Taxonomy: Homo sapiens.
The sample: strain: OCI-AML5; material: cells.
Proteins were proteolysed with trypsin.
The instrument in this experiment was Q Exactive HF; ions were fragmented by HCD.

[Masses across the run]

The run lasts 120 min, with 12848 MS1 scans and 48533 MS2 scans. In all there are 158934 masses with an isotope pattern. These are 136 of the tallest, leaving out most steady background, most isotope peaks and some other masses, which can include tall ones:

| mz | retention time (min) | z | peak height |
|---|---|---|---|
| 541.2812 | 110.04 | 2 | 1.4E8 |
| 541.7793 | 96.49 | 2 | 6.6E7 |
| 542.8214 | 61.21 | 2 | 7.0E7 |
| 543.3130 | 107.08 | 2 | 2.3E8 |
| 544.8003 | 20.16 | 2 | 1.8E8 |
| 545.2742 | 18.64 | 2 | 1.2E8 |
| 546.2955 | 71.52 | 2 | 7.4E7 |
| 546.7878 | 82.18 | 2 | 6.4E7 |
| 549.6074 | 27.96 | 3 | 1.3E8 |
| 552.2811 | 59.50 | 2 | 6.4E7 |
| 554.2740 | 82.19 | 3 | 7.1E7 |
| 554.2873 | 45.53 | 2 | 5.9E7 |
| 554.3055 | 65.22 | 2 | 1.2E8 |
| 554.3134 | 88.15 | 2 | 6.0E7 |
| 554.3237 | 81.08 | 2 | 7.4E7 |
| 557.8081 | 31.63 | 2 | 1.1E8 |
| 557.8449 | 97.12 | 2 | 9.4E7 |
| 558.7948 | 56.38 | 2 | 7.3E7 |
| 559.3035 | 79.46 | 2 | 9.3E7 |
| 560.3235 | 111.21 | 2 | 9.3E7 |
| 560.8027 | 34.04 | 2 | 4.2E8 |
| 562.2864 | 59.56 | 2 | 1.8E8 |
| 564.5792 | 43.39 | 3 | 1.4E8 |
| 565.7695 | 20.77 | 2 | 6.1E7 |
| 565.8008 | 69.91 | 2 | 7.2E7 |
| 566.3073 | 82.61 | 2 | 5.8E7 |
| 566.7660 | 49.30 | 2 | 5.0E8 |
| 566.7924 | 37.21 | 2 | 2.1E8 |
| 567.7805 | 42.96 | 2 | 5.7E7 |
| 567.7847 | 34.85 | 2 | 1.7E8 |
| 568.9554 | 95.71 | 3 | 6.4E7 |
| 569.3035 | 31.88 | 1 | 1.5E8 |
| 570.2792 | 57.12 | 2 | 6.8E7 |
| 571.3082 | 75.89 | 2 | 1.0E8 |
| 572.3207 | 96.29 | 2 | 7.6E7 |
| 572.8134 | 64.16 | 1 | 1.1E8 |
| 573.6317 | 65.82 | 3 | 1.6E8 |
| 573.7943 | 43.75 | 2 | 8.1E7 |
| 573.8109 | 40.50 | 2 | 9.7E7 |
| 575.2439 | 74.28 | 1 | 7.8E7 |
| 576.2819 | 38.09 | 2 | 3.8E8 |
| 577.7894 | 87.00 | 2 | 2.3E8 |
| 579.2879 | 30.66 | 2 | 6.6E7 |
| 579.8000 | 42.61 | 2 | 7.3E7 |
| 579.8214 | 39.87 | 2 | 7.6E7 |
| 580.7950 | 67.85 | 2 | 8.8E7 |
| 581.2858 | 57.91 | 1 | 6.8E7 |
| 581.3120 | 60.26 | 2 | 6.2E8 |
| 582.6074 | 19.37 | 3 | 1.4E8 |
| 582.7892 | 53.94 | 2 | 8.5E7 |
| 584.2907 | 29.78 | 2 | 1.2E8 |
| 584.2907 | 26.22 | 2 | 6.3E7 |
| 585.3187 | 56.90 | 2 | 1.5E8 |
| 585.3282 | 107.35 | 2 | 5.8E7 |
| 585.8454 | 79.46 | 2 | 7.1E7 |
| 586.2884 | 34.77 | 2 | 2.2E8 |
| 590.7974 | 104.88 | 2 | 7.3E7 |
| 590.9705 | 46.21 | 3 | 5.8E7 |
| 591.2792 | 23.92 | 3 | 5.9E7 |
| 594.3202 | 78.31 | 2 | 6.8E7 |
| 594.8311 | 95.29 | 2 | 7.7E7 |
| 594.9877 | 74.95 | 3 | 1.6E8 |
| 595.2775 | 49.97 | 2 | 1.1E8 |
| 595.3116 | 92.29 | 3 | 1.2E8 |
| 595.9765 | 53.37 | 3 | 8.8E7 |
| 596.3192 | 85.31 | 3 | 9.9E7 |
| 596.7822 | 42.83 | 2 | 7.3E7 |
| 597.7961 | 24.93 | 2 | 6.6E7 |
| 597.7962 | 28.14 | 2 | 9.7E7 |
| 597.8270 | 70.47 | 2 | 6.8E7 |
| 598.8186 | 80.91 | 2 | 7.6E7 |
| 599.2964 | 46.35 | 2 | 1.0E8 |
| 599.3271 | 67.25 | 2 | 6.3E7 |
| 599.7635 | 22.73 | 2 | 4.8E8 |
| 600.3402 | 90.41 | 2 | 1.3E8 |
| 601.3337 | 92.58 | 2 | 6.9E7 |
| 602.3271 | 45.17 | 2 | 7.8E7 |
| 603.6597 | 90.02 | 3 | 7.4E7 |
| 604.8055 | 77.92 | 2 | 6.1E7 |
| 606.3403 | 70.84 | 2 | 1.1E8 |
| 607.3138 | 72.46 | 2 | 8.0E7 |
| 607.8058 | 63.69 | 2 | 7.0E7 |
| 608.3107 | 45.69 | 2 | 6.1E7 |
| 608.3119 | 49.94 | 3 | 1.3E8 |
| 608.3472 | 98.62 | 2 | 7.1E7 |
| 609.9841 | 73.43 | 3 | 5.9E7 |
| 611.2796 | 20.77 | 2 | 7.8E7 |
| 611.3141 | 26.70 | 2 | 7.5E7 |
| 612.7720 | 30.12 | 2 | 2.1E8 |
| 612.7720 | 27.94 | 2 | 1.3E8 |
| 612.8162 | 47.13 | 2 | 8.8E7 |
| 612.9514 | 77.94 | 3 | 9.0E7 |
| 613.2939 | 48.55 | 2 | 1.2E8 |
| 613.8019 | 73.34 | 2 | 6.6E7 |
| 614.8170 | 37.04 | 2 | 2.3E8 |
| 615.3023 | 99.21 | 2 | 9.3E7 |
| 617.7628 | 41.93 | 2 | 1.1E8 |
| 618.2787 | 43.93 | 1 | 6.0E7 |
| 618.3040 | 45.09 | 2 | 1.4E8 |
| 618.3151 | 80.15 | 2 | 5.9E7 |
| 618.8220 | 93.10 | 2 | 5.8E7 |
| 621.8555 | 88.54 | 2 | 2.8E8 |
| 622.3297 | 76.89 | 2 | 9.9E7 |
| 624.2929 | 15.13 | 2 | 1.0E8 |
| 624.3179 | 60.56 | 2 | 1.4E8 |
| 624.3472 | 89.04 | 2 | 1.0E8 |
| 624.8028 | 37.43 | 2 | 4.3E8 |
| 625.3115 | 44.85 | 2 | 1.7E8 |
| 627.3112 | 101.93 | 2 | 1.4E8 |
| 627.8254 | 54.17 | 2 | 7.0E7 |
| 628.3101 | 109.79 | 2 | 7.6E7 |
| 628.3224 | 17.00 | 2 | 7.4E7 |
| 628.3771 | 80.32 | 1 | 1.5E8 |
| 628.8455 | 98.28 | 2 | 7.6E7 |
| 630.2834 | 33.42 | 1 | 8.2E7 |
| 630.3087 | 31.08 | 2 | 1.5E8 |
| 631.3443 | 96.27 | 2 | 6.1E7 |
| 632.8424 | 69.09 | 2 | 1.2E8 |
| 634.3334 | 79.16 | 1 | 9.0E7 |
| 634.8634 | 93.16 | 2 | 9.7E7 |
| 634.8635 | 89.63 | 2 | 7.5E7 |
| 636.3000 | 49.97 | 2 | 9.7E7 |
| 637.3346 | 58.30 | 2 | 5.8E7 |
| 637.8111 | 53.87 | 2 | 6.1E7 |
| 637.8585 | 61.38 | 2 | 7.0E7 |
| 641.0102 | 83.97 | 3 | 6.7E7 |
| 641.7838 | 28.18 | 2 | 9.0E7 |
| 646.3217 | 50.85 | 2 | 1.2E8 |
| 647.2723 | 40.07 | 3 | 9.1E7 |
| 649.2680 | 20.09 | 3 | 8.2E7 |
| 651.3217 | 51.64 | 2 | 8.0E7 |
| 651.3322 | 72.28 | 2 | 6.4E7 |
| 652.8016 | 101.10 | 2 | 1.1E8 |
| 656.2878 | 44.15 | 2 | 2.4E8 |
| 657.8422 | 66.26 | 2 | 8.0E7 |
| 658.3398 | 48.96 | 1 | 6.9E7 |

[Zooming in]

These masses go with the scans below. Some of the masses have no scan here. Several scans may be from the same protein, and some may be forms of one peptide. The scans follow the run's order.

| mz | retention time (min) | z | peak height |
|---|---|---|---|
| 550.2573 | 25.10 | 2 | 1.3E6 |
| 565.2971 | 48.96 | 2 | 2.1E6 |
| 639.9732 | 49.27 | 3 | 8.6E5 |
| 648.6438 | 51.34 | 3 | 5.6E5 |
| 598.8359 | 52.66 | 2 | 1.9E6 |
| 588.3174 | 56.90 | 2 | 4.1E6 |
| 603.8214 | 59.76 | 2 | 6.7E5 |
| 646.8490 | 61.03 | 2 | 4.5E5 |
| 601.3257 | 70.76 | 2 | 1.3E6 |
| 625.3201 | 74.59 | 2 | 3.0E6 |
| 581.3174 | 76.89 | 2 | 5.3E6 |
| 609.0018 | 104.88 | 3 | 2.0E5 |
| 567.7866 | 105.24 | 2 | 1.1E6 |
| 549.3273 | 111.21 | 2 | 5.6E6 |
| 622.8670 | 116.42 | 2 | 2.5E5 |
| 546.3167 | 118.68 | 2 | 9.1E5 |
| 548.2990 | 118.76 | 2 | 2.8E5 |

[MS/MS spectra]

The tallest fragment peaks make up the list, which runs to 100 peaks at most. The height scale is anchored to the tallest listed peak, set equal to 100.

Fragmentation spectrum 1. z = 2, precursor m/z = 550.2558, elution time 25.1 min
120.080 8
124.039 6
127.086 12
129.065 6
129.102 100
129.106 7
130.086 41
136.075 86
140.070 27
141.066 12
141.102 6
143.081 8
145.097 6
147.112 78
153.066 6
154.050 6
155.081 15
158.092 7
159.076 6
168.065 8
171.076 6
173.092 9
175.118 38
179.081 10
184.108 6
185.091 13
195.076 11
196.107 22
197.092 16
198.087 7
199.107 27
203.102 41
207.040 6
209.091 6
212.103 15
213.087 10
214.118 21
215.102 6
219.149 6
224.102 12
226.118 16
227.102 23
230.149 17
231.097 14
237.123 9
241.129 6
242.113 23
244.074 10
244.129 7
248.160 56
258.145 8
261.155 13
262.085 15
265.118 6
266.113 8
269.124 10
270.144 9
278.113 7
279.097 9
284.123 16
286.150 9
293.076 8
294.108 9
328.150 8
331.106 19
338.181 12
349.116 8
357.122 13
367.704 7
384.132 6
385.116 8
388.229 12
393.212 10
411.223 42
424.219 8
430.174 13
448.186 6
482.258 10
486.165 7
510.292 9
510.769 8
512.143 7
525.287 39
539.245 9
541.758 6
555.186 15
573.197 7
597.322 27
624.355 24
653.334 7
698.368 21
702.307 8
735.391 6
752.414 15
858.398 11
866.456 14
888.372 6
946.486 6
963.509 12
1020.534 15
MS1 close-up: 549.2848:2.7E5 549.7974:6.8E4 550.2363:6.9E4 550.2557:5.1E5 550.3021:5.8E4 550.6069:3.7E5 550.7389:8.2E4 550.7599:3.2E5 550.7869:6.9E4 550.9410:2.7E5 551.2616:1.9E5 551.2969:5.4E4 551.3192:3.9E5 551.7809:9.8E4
Peptide call: [+26.0157]-NTC[+57.0215]TSVYTK
Reliability: 90%
Runners-up: none found
From: DNA-dependent protein kinase catalytic subunit (PRKDC, P78527)
What each peak is:
129.102	y1-H2O
130.086	y1-NH3
136.075	Imm-Y
141.066	b1
147.112	y1
214.118	a2
224.102	b2-H2O
230.149	y2-H2O
242.113	b2
248.160	y2
331.106	C[+57.0215]TS-H2O internal
349.116	C[+57.0215]TS internal
384.132	b3-H2O
385.116	b3-NH3
393.212	y3-H2O
411.223	y3
448.186	C[+57.0215]TSV internal
486.165	b4-NH3
510.292	y4
573.197	b5-NH3
597.322	y5
698.368	y6
858.398	y7

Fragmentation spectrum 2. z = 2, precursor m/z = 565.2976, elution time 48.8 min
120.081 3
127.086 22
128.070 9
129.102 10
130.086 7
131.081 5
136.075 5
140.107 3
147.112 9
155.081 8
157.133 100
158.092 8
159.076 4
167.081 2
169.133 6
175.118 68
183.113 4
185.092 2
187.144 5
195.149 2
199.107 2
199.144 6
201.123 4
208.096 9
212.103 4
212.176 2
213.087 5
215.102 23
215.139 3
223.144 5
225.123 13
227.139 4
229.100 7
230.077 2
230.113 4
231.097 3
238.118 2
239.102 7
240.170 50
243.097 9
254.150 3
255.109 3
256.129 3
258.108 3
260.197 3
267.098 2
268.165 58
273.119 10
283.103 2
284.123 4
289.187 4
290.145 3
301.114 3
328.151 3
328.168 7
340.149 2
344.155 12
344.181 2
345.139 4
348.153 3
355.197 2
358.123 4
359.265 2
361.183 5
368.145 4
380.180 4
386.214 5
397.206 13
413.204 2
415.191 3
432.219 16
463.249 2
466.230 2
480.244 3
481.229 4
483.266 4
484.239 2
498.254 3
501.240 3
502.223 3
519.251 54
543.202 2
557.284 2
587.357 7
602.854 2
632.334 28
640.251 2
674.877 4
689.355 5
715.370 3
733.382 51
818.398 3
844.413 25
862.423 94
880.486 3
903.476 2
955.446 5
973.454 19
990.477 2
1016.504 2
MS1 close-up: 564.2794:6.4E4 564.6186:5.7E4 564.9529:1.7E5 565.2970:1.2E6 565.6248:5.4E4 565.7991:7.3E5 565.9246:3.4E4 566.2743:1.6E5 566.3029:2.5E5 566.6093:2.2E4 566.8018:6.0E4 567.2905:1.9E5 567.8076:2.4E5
Peptide call: [+26.0157]-LQETLSAADR
Reliability: 90%
Runners-up: none found
From: DNA-dependent protein kinase catalytic subunit (PRKDC, P78527)
What each peak is:
131.081	SA-CO internal
140.107	b1
158.092	y1-NH3
159.076	SA internal
175.118	y1
183.113	LS-H2O internal
187.144	TL-CO internal
201.123	LS internal
212.103	SAA-H2O internal
213.087	ET-H2O internal
215.139	TL internal
230.113	SAA internal
231.097	ET internal
240.170	a2
258.108	QE internal
268.165	b2
273.119	y2-NH3
290.145	y2
344.155	y3-NH3
344.181	ETL internal
345.139	SAAD internal
361.183	y3
380.180	b3-NH3
397.206	b3
415.191	y4-NH3
432.219	y4
480.244	b4-H2O
481.229	b4-NH3
498.254	b4
501.240	y5-H2O
502.223	y5-NH3
519.251	y5
632.334	y6
715.370	y7-H2O
733.382	y7
844.413	y8-H2O
862.423	y8
973.454	y9-NH3
990.477	y9

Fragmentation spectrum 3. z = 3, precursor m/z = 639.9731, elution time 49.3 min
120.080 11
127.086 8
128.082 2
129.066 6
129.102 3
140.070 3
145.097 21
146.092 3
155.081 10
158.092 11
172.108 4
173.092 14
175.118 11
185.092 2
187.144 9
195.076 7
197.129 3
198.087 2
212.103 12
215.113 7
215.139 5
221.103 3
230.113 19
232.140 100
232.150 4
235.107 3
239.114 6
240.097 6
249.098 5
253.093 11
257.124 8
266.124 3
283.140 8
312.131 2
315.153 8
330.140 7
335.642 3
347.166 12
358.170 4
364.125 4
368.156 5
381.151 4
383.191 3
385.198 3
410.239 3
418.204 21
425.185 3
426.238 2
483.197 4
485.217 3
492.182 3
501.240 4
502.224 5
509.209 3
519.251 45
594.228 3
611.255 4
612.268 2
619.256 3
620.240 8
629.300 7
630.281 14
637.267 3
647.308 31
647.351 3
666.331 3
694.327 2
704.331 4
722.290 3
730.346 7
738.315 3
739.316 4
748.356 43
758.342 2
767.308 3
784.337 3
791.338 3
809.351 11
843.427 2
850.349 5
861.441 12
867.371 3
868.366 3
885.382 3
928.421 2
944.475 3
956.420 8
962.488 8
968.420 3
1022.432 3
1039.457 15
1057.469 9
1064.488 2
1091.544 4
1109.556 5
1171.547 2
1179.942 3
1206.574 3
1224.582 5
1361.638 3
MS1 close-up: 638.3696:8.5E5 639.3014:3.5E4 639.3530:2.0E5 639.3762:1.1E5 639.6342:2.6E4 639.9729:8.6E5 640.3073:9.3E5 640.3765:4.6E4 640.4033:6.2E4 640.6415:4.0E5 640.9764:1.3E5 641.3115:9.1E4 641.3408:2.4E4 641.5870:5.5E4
Peptide call: ATQQQHDFTLTQTADGR
Reliability: 99%
Runners-up: none found
From: DNA-dependent protein kinase catalytic subunit (PRKDC, P78527)
What each peak is:
120.080	Imm-F
145.097	a2
155.081	b2-H2O
158.092	y1-NH3
173.092	b2
175.118	y1
187.144	TL-CO internal
197.129	TL-H2O internal
212.103	TQ-H2O internal
215.113	y2-NH3
215.139	TL internal
230.113	TQ internal
232.140	y2
253.093	HD internal
257.124	QQ internal
266.124	QH internal
283.140	b3-H2O
315.153	y6-H2O(2+)
330.140	y3-NH3
347.166	y3
358.170	TQQ internal
381.151	QHD internal
418.204	y4
501.240	y5-H2O
502.224	y5-NH3
509.209	QQHD internal
519.251	y5
629.300	y6-H2O
630.281	y6-NH3
647.308	y6
666.331	a6
694.327	b6
730.346	y7-H2O
748.356	y7
791.338	b7-H2O
809.351	b7
843.427	y8-H2O
861.441	y8
928.421	a8
944.475	y9-H2O
956.420	b8
962.488	y9
1039.457	b9-H2O
1057.469	b9
1091.544	y10-H2O
1109.556	y10
1206.574	y11-H2O
1224.582	y11
1361.638	y12

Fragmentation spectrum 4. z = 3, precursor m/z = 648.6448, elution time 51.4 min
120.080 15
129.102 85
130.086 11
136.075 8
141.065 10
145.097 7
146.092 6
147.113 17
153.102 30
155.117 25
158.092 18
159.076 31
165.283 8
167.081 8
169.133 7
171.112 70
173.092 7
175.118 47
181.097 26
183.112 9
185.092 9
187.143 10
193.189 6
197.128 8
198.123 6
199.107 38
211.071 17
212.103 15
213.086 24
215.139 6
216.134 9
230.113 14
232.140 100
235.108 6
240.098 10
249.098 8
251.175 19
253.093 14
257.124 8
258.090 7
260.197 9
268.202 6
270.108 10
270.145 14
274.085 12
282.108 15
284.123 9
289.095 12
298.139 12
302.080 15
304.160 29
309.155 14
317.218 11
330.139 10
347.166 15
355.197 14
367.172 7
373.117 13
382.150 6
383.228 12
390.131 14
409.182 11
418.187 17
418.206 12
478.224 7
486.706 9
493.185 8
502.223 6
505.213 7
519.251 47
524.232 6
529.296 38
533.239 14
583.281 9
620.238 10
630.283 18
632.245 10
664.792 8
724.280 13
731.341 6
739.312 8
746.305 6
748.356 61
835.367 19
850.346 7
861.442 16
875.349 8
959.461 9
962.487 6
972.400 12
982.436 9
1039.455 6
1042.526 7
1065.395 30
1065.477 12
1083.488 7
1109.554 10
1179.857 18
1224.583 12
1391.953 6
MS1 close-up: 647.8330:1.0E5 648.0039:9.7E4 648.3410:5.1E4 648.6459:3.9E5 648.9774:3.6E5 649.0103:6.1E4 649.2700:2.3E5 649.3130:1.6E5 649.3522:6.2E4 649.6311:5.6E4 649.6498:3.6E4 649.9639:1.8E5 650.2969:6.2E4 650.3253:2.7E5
Against scan 3, the neutral mass is about 26.02 Da heavier. Recurring here: that scan's y3, y4, y5, y7, y8, y9, y10 and y11. Shifted by that mass: scan 3's b2 to 199.107, b7 to 835.367, b8 to 982.436, b9 to 1083.488.
Peptide call: [+26.0157]-ATQQQHDFTLTQTADGR
Reliability: 85%
Runners-up: none found
From: DNA-dependent protein kinase catalytic subunit (PRKDC, P78527)
What each peak is:
120.080	Imm-F
145.097	TA-CO internal
158.092	y1-NH3
171.112	a2
173.092	TA internal
175.118	y1
181.097	b2-H2O
187.143	TL-CO internal
197.128	TL-H2O internal
199.107	b2
212.103	TQ-H2O internal
215.139	TL internal
230.113	TQ internal
232.140	y2
253.093	HD internal
257.124	QQ internal
309.155	b3-H2O
330.139	y3-NH3
347.166	y3
409.182	b7-H2O(2+)
418.187	b7(2+)
418.206	y4
502.223	y5-NH3
519.251	y5
533.239	b9-H2O(2+)
583.281	b5
630.283	y6-NH3
748.356	y7
835.367	b7
861.442	y8
962.487	y9
982.436	b8
1065.477	b9-H2O
1083.488	b9
1109.554	y10
1224.583	y11

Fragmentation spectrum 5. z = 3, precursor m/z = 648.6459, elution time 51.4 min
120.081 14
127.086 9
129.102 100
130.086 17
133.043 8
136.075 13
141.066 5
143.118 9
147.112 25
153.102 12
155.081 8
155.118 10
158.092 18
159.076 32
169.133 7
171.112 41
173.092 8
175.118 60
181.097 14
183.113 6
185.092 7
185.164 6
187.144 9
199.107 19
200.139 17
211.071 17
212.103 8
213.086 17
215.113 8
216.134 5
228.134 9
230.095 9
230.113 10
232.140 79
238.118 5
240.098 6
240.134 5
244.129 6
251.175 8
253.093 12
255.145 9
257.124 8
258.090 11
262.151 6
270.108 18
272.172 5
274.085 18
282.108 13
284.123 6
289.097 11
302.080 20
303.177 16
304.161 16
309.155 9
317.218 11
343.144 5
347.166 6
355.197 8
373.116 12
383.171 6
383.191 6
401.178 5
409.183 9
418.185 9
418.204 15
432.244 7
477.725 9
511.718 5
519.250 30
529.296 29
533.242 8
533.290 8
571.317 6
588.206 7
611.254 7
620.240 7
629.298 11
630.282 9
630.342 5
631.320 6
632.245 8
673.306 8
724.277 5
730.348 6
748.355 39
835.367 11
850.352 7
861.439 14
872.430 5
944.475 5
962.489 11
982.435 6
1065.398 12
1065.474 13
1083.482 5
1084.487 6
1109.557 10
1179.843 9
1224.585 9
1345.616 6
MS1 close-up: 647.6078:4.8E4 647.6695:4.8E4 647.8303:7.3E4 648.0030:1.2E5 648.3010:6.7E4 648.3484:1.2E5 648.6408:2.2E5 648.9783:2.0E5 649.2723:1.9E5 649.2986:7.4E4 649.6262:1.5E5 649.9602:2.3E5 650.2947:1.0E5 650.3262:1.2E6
The same precursor as scan 4 and at about the same time. The peaks in common include that scan's y3, y4, y5, y7, y8, y9, y10 and y11.
Peptide call: [+26.0157]-ATQQQHDFTLTQTADGR
Reliability: 85%
Runners-up: none found
From: DNA-dependent protein kinase catalytic subunit (PRKDC, P78527)
What each peak is:
120.081	Imm-F
158.092	y1-NH3
171.112	a2
175.118	y1
181.097	b2-H2O
199.107	b2
215.113	y2-NH3
232.140	y2
309.155	b3-H2O
347.166	y3
401.178	y4-NH3
409.183	b7-H2O(2+)
418.185	b7(2+)
418.204	y4
519.250	y5
533.242	b9-H2O(2+)
629.298	y6-H2O
630.282	y6-NH3
730.348	y7-H2O
748.355	y7
835.367	b7
861.439	y8
944.475	y9-H2O
962.489	y9
982.435	b8
1065.474	b9-H2O
1083.482	b9
1084.487	b9 13C
1109.557	y10
1224.585	y11

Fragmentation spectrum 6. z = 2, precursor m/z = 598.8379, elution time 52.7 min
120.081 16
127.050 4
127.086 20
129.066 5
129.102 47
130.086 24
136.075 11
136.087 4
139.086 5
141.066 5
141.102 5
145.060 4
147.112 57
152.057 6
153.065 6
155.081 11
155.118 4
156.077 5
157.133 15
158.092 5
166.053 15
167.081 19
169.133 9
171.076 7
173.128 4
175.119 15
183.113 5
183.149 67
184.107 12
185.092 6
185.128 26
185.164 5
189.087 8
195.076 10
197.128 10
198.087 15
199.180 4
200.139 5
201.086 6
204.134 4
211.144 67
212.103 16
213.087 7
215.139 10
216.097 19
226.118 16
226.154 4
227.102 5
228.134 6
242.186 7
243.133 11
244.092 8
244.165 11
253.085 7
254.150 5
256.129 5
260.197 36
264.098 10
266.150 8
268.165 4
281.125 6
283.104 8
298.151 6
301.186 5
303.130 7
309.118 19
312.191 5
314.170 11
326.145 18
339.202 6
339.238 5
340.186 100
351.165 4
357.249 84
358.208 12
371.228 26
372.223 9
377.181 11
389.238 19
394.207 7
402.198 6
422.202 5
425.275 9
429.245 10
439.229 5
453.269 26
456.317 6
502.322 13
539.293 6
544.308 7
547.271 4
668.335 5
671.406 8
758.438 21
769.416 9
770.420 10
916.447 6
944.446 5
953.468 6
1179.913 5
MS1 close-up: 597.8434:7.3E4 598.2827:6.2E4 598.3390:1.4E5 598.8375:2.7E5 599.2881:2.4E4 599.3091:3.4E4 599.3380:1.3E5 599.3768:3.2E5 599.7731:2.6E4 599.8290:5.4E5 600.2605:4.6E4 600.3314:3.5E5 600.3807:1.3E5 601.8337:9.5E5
Peptide call: [+26.0157]-QGNLSSQVPLK
Reliability: 90%
Runners-up: none found
From: DNA-dependent protein kinase catalytic subunit (PRKDC, P78527)
What each peak is:
127.086	a1
129.102	y1-H2O
130.086	y1-NH3
147.112	y1
155.081	b1
184.107	a2
195.076	b2-NH3
212.103	b2
242.186	y2-H2O
260.197	y2
298.151	a3
303.130	SSQ internal
309.118	b3-NH3
326.145	b3
339.238	y3-H2O
357.249	y3
402.198	NLSS internal
422.202	b4-NH3
439.229	b4
456.317	y4
671.406	y6
758.438	y7

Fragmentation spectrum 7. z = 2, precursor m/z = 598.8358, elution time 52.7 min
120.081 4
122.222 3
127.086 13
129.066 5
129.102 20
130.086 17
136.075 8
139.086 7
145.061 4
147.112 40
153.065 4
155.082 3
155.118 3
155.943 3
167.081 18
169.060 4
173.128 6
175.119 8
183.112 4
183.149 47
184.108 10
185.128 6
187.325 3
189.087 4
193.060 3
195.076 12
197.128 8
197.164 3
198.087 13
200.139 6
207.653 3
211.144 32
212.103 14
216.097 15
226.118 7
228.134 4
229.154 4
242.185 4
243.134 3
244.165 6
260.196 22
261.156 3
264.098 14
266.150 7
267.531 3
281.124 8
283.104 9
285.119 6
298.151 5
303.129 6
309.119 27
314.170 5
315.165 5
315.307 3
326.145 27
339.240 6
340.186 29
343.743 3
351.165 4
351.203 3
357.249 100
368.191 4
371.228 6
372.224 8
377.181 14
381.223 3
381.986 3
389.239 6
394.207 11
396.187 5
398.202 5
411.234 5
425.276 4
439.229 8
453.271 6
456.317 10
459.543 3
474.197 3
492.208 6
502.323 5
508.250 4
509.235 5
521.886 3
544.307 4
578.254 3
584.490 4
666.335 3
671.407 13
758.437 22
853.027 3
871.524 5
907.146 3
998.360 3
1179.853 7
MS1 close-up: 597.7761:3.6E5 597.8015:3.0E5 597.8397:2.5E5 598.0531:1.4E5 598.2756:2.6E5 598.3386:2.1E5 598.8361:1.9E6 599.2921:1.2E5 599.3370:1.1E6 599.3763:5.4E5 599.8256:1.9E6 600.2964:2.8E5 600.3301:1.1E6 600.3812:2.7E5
Same precursor as scan 6 and at about the same time. The peaks in common include that scan's b3, b4, y1, y2, y3, y4, y6 and y7.
Peptide call: [+26.0157]-QGNLSSQVPLK
Reliability: 90%
Runners-up: none found
From: DNA-dependent protein kinase catalytic subunit (PRKDC, P78527)
What each peak is:
127.086	a1
129.102	y1-H2O
130.086	y1-NH3
147.112	y1
155.082	b1
183.149	PL-CO internal
184.108	a2
195.076	b2-NH3
197.128	VP internal
198.087	SQ-H2O internal
200.139	NL-CO internal
211.144	PL internal
212.103	b2
216.097	SQ internal
228.134	NL internal
242.185	y2-H2O
260.196	y2
285.119	SSQ-H2O internal
298.151	a3
303.129	SSQ internal
309.119	b3-NH3
315.165	NLS internal
326.145	b3
339.240	y3-H2O
357.249	y3
411.234	a4
439.229	b4
456.317	y4
508.250	b5-H2O
509.235	b5-NH3
671.407	y6
758.437	y7
871.524	y8

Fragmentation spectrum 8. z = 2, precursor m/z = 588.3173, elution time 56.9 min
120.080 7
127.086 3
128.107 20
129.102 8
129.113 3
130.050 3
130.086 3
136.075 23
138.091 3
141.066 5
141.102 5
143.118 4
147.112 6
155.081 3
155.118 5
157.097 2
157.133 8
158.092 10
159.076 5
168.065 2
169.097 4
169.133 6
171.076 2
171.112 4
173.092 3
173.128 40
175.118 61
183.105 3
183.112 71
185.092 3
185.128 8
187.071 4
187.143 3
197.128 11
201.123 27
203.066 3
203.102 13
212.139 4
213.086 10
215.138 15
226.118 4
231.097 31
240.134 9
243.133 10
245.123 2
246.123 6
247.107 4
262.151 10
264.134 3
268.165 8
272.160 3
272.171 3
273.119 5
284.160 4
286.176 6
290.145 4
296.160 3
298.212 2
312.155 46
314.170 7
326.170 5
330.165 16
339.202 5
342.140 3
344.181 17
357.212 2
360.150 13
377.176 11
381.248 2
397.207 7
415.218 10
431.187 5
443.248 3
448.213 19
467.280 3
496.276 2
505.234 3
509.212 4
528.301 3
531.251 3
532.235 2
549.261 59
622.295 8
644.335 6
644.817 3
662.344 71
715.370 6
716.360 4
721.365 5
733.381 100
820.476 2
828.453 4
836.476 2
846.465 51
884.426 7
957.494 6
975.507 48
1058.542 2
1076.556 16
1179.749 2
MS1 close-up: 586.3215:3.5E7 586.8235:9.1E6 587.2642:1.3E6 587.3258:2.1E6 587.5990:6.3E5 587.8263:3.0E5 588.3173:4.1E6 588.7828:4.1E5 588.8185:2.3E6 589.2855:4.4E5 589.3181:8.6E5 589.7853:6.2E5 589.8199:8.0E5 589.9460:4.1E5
Peptide call: VTELALTASDR
Reliability: 99%
Runners-up: none found
From: DNA-dependent protein kinase catalytic subunit (PRKDC, P78527)
What each peak is:
129.113	Imm-R
141.066	AS-H2O internal
155.081	TA-H2O internal
157.133	LA-CO internal
158.092	y1-NH3
159.076	AS internal
173.092	TA internal
173.128	a2
175.118	y1
183.112	b2-H2O
185.128	LA internal
187.143	LT-CO internal
197.128	LT-H2O internal
201.123	b2
203.066	SD internal
203.102	TE-CO internal
213.086	TE-H2O internal
215.138	LT internal
231.097	TE internal
243.133	EL internal
268.165	ALT-H2O internal
273.119	y2-NH3
286.176	ALT internal
290.145	y2
296.160	ELA-H2O internal
298.212	LAL internal
312.155	b3-H2O
314.170	ELA internal
326.170	TEL-H2O internal
330.165	b3
344.181	TEL internal
357.212	ALTA internal
360.150	y3-NH3
377.176	y3
415.218	TELA internal
431.187	y4-NH3
443.248	b4
448.213	y4
496.276	b5-H2O
531.251	y5-H2O
532.235	y5-NH3
549.261	y5
644.335	y6-H2O
662.344	y6
715.370	y7-H2O
716.360	y7-NH3
733.381	y7
828.453	y8-H2O
846.465	y8
957.494	y9-H2O
975.507	y9
1058.542	y10-H2O
1076.556	y10

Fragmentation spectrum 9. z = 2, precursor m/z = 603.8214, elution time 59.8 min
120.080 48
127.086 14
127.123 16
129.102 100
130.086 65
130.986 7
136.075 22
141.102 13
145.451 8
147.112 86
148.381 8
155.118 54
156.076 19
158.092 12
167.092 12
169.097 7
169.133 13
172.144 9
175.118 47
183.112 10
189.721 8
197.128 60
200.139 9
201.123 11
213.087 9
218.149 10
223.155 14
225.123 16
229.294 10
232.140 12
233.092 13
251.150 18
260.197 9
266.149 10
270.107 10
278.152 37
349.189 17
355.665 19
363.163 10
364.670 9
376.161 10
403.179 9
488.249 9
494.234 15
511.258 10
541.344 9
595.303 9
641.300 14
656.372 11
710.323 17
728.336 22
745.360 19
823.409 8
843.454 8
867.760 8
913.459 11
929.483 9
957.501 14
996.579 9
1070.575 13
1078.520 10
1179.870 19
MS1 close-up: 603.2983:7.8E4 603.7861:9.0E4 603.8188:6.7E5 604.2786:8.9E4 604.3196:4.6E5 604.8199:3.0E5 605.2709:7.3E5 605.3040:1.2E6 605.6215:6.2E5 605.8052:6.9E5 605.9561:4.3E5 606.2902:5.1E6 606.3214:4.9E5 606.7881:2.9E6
Peptide call: [+26.0157]-KQNNFSLAMK
Reliability: 75%
Runners-up: none found
From: DNA-dependent protein kinase catalytic subunit (PRKDC, P78527), if the peptide is right
What each peak is:
120.080	Imm-F
127.123	a1
129.102	y1-H2O
130.086	y1-NH3
147.112	y1
155.118	b1
266.149	b2-NH3
278.152	y2
349.189	y3
364.670	b6-NH3(2+)
376.161	NNF internal
494.234	b4-NH3
511.258	b4
595.303	p-NH3(2+)
641.300	b5-NH3
728.336	b6-NH3
745.360	b6
929.483	b8

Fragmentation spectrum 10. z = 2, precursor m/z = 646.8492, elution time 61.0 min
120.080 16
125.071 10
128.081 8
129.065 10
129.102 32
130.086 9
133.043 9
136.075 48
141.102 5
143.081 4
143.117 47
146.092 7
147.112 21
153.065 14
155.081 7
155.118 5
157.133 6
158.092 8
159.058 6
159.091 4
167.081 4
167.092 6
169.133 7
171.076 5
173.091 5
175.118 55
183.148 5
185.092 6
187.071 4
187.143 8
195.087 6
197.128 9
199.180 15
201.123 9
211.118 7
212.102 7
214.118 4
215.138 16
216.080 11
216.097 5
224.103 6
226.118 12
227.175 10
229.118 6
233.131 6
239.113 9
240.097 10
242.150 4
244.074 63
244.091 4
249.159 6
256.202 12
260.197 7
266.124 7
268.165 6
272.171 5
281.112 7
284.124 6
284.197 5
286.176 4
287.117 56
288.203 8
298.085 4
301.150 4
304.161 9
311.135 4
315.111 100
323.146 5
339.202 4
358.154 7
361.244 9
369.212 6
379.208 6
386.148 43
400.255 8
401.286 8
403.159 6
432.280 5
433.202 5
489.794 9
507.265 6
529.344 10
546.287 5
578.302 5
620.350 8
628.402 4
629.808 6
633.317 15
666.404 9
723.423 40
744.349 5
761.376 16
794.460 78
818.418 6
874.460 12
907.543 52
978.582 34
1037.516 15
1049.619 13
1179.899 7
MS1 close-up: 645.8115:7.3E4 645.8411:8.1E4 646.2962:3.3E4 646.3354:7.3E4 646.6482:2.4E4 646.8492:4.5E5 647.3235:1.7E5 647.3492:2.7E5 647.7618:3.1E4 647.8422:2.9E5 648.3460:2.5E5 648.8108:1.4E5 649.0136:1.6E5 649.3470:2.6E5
Peptide call: [+26.0157]-C[+57.0215]GAALAGHQLIR
Reliability: 90%
Runners-up: none found
From: DNA-dependent protein kinase catalytic subunit (PRKDC, P78527)
What each peak is:
129.065	GA internal
133.043	Imm-C(cam)
143.081	AA internal
158.092	y1-NH3
159.058	a1
167.092	GH-CO internal
175.118	y1
195.087	GH internal
199.180	LI-CO internal
216.080	a2
227.175	LI internal
242.150	QL internal
244.074	b2
266.124	HQ internal
287.117	a3
288.203	y2
315.111	b3
323.146	GHQ internal
358.154	a4
379.208	HQL internal
386.148	b4
401.286	y3
489.794	y9(2+)
529.344	y4
666.404	y5
723.423	y6
794.460	y7
907.543	y8
978.582	y9
1049.619	y10

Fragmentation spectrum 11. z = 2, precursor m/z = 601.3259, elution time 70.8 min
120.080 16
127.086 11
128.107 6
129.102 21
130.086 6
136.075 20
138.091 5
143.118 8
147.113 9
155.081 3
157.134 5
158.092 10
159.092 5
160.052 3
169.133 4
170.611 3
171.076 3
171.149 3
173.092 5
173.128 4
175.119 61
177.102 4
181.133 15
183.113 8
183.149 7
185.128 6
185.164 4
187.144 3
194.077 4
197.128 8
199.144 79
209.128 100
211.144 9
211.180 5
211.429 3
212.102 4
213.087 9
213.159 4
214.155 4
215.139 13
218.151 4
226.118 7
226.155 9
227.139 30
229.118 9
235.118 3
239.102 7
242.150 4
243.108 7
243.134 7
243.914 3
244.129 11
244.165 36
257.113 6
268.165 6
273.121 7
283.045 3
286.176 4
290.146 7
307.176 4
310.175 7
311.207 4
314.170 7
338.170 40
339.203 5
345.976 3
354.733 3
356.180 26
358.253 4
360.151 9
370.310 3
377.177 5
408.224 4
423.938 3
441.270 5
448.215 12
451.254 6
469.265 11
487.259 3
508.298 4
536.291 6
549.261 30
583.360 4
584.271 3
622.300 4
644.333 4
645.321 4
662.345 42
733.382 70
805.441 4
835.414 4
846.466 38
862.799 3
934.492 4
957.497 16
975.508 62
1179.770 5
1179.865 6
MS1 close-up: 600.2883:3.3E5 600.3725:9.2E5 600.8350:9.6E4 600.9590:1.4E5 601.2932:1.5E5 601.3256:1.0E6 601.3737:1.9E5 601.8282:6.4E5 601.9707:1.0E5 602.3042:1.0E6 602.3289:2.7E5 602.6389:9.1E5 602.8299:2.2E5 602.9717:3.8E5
Relative to scan 8, this peptide measures about 26.02 Da heavier. The peaks in common include that scan's y2, y3, y4, y5, y6, y7, y8 and y9. Shifted by that mass: that scan's b2 to 227.139, b3 to 356.180, b4 to 469.265.
Peptide call: [+26.0157]-VTELALTASDR
Reliability: 85%
Runners-up: none found
From: DNA-dependent protein kinase catalytic subunit (PRKDC, P78527)
What each peak is:
155.081	TA-H2O internal
157.134	LA-CO internal
158.092	y1-NH3
173.092	TA internal
175.119	y1
185.128	LA internal
187.144	LT-CO internal
197.128	LT-H2O internal
199.144	a2
209.128	b2-H2O
215.139	LT internal
227.139	b2
243.134	EL internal
268.165	ALT-H2O internal
273.121	y2-NH3
286.176	ALT internal
290.146	y2
314.170	ELA internal
338.170	b3-H2O
356.180	b3
360.151	y3-NH3
377.177	y3
441.270	a4
448.215	y4
451.254	b4-H2O
469.265	b4
549.261	y5
644.333	y6-H2O
645.321	y6-NH3
662.345	y6
733.382	y7
846.466	y8
957.497	y9-H2O
975.508	y9

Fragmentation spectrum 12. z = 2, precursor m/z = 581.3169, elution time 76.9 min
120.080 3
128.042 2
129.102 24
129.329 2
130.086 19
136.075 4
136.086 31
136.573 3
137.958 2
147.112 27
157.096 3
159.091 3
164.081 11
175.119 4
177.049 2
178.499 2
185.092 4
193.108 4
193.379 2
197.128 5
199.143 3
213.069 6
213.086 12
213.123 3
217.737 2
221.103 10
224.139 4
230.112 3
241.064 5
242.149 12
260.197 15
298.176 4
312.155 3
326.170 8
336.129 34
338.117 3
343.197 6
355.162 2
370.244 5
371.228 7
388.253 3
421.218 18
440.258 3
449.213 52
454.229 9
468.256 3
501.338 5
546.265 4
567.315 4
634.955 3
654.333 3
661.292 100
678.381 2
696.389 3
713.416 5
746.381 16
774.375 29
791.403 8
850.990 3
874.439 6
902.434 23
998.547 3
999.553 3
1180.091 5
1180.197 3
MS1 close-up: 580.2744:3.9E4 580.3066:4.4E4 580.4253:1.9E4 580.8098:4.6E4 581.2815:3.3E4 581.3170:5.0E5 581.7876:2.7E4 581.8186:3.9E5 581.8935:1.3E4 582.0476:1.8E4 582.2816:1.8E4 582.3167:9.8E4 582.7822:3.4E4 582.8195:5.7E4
Peptide call: [+26.0157]-HGDLPDIQIK
Reliability: 90%
Runners-up: none found
From: DNA-dependent protein kinase catalytic subunit (PRKDC, P78527)
What each peak is:
129.102	y1-H2O
130.086	y1-NH3
136.086	a1
147.112	y1
164.081	b1
185.092	PD-CO internal
193.108	a2
213.086	PD internal
221.103	b2
242.149	IQ internal
260.197	y2
326.170	DLP internal
336.129	b3
370.244	y3-H2O
371.228	y3-NH3
388.253	y3
421.218	a4
449.213	b4
454.229	PDIQ internal
501.338	y4
546.265	b5
567.315	PDIQI internal
661.292	b6
696.389	y6-NH3
713.416	y6
746.381	a7
774.375	b7
874.439	a8
902.434	b8
998.547	y9
999.553	y9 13C

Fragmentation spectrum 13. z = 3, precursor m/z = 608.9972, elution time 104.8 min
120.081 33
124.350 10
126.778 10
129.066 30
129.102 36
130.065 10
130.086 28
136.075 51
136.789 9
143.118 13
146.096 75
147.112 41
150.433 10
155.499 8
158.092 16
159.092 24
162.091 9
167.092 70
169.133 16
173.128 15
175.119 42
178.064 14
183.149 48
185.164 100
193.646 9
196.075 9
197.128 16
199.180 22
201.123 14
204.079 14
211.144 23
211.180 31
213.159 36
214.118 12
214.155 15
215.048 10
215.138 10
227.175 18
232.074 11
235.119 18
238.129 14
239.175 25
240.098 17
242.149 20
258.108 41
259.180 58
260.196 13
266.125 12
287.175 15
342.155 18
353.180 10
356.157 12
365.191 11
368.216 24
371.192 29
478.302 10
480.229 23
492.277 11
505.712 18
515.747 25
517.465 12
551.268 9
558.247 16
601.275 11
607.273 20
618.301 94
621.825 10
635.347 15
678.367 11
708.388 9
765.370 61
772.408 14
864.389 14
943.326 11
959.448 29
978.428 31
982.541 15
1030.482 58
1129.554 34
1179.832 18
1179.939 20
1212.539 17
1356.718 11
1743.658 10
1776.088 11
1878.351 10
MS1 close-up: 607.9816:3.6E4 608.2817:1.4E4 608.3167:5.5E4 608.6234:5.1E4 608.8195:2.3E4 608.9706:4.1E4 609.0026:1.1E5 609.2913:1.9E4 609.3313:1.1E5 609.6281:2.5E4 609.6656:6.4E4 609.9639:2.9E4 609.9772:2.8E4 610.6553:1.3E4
Peptide call: VLEQLIVAH[+57.0215]FPMQSR
Reliability: 90%
Runners-up: none found
From: DNA-dependent protein kinase catalytic subunit (PRKDC, P78527)
What each peak is:
120.081	Imm-F
158.092	y1-NH3
175.119	y1
185.164	a2
213.159	b2
353.180	LEQ-H2O internal
365.191	VAH[+57.0215] internal
371.192	LEQ internal
480.229	y7(2+)
515.747	y8(2+)
601.275	y5-NH3
618.301	y5
621.825	y10(2+)
678.367	y11(2+)
765.370	y6
959.448	y7
1030.482	y8
1129.554	y9

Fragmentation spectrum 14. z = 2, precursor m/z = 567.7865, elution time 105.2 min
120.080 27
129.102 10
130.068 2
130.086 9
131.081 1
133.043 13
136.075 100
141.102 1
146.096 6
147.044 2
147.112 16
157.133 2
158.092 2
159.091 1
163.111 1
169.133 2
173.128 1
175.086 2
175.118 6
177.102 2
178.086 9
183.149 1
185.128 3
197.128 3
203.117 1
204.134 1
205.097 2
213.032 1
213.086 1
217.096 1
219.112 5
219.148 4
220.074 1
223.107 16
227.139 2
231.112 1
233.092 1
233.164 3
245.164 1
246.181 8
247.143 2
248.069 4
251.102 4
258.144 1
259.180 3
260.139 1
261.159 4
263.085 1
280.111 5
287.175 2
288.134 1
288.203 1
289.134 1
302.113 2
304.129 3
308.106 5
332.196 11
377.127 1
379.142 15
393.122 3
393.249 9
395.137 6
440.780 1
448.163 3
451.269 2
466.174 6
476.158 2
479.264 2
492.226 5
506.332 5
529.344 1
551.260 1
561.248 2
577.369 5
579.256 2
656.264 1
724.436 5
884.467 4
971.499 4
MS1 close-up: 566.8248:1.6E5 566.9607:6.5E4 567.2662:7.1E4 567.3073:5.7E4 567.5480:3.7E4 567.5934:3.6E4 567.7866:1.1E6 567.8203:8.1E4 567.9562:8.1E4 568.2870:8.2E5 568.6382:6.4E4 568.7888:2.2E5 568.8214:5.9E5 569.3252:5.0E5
Peptide call: YSC[+57.0215]FALFVK
Reliability: 99%
Runners-up: none found
From: DNA-dependent protein kinase catalytic subunit (PRKDC, P78527)
What each peak is:
120.080	Imm-F
129.102	y1-H2O
130.086	y1-NH3
133.043	Imm-C(cam)
136.075	Imm-Y
147.112	y1
157.133	AL-CO internal
185.128	AL internal
219.112	FA internal
219.148	FV-CO internal
220.074	SC[+57.0215]-CO internal
223.107	a2
233.092	b2-H2O
233.164	LF-CO internal
246.181	y2
247.143	FV internal
248.069	SC[+57.0215] internal
251.102	b2
261.159	LF internal
280.111	C[+57.0215]F-CO internal
308.106	C[+57.0215]F internal
332.196	FAL internal
377.127	SC[+57.0215]F-H2O internal
379.142	C[+57.0215]FA internal
393.122	b3-H2O
393.249	y3
395.137	SC[+57.0215]F internal
466.174	SC[+57.0215]FA internal
479.264	FALF internal
492.226	C[+57.0215]FAL internal
506.332	y4
577.369	y5
724.436	y6
884.467	y7
971.499	y8

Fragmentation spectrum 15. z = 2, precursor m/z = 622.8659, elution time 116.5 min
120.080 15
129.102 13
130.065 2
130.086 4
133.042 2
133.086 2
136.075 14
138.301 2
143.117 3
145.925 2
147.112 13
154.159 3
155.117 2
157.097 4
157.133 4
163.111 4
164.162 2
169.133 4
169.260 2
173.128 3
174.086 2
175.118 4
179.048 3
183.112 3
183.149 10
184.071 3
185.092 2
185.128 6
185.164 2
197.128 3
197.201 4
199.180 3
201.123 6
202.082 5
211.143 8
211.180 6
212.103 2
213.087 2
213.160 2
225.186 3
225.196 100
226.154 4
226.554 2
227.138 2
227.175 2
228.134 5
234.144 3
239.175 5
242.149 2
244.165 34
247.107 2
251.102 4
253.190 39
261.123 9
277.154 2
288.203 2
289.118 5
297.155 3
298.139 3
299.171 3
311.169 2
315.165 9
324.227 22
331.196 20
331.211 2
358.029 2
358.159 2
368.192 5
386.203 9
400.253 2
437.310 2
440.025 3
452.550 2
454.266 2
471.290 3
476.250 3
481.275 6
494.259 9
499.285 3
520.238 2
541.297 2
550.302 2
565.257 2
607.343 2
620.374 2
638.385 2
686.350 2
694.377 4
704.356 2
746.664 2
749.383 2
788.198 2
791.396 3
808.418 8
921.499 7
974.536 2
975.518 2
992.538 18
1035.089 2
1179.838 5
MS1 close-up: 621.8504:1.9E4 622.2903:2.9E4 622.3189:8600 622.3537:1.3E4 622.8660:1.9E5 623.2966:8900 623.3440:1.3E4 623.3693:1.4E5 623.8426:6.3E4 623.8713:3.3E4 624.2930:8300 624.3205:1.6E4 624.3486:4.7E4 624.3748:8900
Peptide call: [+26.0157]-LLALNSLYSPK
Reliability: 80%
Runners-up: none found
From: DNA-dependent protein kinase catalytic subunit (PRKDC, P78527), if the peptide is right
What each peak is:
129.102	y1-H2O
130.086	y1-NH3
136.075	Imm-Y
147.112	y1
157.097	SP-CO internal
157.133	LA-CO internal
173.128	SL-CO internal
174.086	NS-CO internal
183.112	SL-H2O internal
184.071	NS-H2O internal
185.092	SP internal
185.128	LA internal
201.123	SL internal
202.082	NS internal
225.196	a2
226.154	y2-H2O
227.138	y2-NH3
228.134	LN internal
244.165	y2
251.102	YS internal
253.190	b2
277.154	LY internal
297.155	LNS-H2O internal
299.171	ALN internal
315.165	LNS internal
324.227	b3
331.196	y3
386.203	ALNS internal
437.310	b4
476.250	y4-H2O
494.259	y4
607.343	y5
620.374	b6-H2O
638.385	b6
694.377	y6
791.396	y7-NH3
808.418	y7
921.499	y8
974.536	y9-H2O
975.518	y9-NH3
992.538	y9

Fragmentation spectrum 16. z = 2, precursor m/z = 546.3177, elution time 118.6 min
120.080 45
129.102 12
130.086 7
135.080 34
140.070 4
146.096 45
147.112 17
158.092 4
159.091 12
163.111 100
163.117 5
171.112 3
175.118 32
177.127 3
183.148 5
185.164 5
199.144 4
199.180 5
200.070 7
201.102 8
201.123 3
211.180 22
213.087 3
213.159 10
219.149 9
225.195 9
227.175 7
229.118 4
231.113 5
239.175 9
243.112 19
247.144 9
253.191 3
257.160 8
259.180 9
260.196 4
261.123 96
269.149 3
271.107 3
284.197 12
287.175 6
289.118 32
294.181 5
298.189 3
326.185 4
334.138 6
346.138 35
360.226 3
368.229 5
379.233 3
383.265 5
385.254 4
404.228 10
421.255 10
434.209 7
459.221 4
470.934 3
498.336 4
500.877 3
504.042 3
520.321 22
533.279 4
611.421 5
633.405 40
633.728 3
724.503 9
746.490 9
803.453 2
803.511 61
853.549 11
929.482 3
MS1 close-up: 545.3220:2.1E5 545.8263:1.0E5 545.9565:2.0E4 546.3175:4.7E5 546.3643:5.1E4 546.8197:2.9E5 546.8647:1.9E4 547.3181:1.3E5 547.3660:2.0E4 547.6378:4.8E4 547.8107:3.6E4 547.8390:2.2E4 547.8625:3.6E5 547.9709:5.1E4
Peptide call: [+26.0157]-DFGLLVFVR
Reliability: 85%
Runners-up: none found
From: DNA-dependent protein kinase catalytic subunit (PRKDC, P78527)
What each peak is:
120.080	Imm-F
158.092	y1-NH3
171.112	GL internal
175.118	y1
185.164	LV-CO internal
199.180	LL-CO internal
213.159	LV internal
219.149	VF-CO internal
227.175	LL internal
247.144	VF internal
257.160	y2-NH3
261.123	a2
271.107	b2-H2O
284.197	GLL internal
289.118	b2
346.138	b3
360.226	LVF internal
383.265	GLLV internal
404.228	y3-NH3
421.255	y3
459.221	b4
520.321	y4
633.405	y5
746.490	y6
803.511	y7

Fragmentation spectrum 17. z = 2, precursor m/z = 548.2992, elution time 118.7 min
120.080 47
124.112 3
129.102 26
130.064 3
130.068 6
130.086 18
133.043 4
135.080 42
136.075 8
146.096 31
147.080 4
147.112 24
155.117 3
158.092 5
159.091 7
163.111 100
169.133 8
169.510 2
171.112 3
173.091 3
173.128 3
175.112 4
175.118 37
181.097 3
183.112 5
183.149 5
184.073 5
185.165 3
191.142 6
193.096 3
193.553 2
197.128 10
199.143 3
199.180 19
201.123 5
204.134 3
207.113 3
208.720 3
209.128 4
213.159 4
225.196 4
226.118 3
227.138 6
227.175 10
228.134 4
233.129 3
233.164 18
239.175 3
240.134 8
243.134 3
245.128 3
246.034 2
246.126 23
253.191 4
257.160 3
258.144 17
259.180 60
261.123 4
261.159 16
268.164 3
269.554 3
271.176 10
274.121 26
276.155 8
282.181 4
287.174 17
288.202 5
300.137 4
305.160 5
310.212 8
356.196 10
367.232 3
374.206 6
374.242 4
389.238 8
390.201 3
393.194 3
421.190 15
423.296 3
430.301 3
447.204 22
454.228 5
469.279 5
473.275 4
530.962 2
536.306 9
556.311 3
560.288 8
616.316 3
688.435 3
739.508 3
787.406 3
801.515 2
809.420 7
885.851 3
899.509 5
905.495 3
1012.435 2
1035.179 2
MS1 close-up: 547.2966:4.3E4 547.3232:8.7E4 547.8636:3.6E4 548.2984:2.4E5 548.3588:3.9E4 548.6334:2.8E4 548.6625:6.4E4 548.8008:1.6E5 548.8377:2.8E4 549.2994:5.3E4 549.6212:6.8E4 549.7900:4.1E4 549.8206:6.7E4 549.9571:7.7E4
Peptide call: [+26.0157]-FLC[+57.0215]IFLEK
Reliability: 90%
Runners-up: none found
From: DNA-dependent protein kinase catalytic subunit (PRKDC, P78527)
What each peak is:
120.080	Imm-F
129.102	y1-H2O
130.086	y1-NH3
133.043	Imm-C(cam)
146.096	a1
147.112	y1
258.144	y2-H2O
259.180	a2
276.155	y2
287.174	b2
374.242	IFL internal
389.238	y3
390.201	FLE internal
421.190	C[+57.0215]IF internal
447.204	b3
536.306	y4
560.288	b4
809.420	y6

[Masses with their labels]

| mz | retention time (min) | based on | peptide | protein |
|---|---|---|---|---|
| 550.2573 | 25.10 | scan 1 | [+26.0157]-NTC[+57.0215]TSVYTK | PRKDC |
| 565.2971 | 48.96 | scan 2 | [+26.0157]-LQETLSAADR | PRKDC |
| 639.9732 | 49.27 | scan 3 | ATQQQHDFTLTQTADGR | PRKDC |
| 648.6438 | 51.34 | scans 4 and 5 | [+26.0157]-ATQQQHDFTLTQTADGR | PRKDC |
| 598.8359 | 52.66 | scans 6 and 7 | [+26.0157]-QGNLSSQVPLK | PRKDC |
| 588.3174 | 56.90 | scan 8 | VTELALTASDR | PRKDC |
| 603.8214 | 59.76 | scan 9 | [+26.0157]-KQNNFSLAMK (uncertain) | PRKDC, if the peptide is right |
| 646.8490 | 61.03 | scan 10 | [+26.0157]-C[+57.0215]GAALAGHQLIR | PRKDC |
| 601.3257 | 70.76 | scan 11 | [+26.0157]-VTELALTASDR | PRKDC |
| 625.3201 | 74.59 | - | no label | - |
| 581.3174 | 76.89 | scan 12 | [+26.0157]-HGDLPDIQIK | PRKDC |
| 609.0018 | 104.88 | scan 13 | VLEQLIVAH[+57.0215]FPMQSR | PRKDC |
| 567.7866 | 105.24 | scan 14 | YSC[+57.0215]FALFVK | PRKDC |
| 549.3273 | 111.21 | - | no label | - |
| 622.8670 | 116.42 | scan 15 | [+26.0157]-LLALNSLYSPK (uncertain) | PRKDC, if the peptide is right |
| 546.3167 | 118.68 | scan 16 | [+26.0157]-DFGLLVFVR | PRKDC |
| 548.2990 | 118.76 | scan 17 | [+26.0157]-FLC[+57.0215]IFLEK | PRKDC |

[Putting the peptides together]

- Scans 1, 2, 3, 4, 5, 6, 7, 8, 10, 11, 12, 13, 14, 16 and 17: 11 peptides of DNA-dependent protein kinase catalytic subunit (PRKDC, P78527). These scans cover residues 15-36, 62-70, 88-95, 109-117, 701-709, 914-924, 1713-1727, 2637-2653, 2777-2786 and 3148-3158 of its 4128 residues. Scans 9 and 15 may belong here too.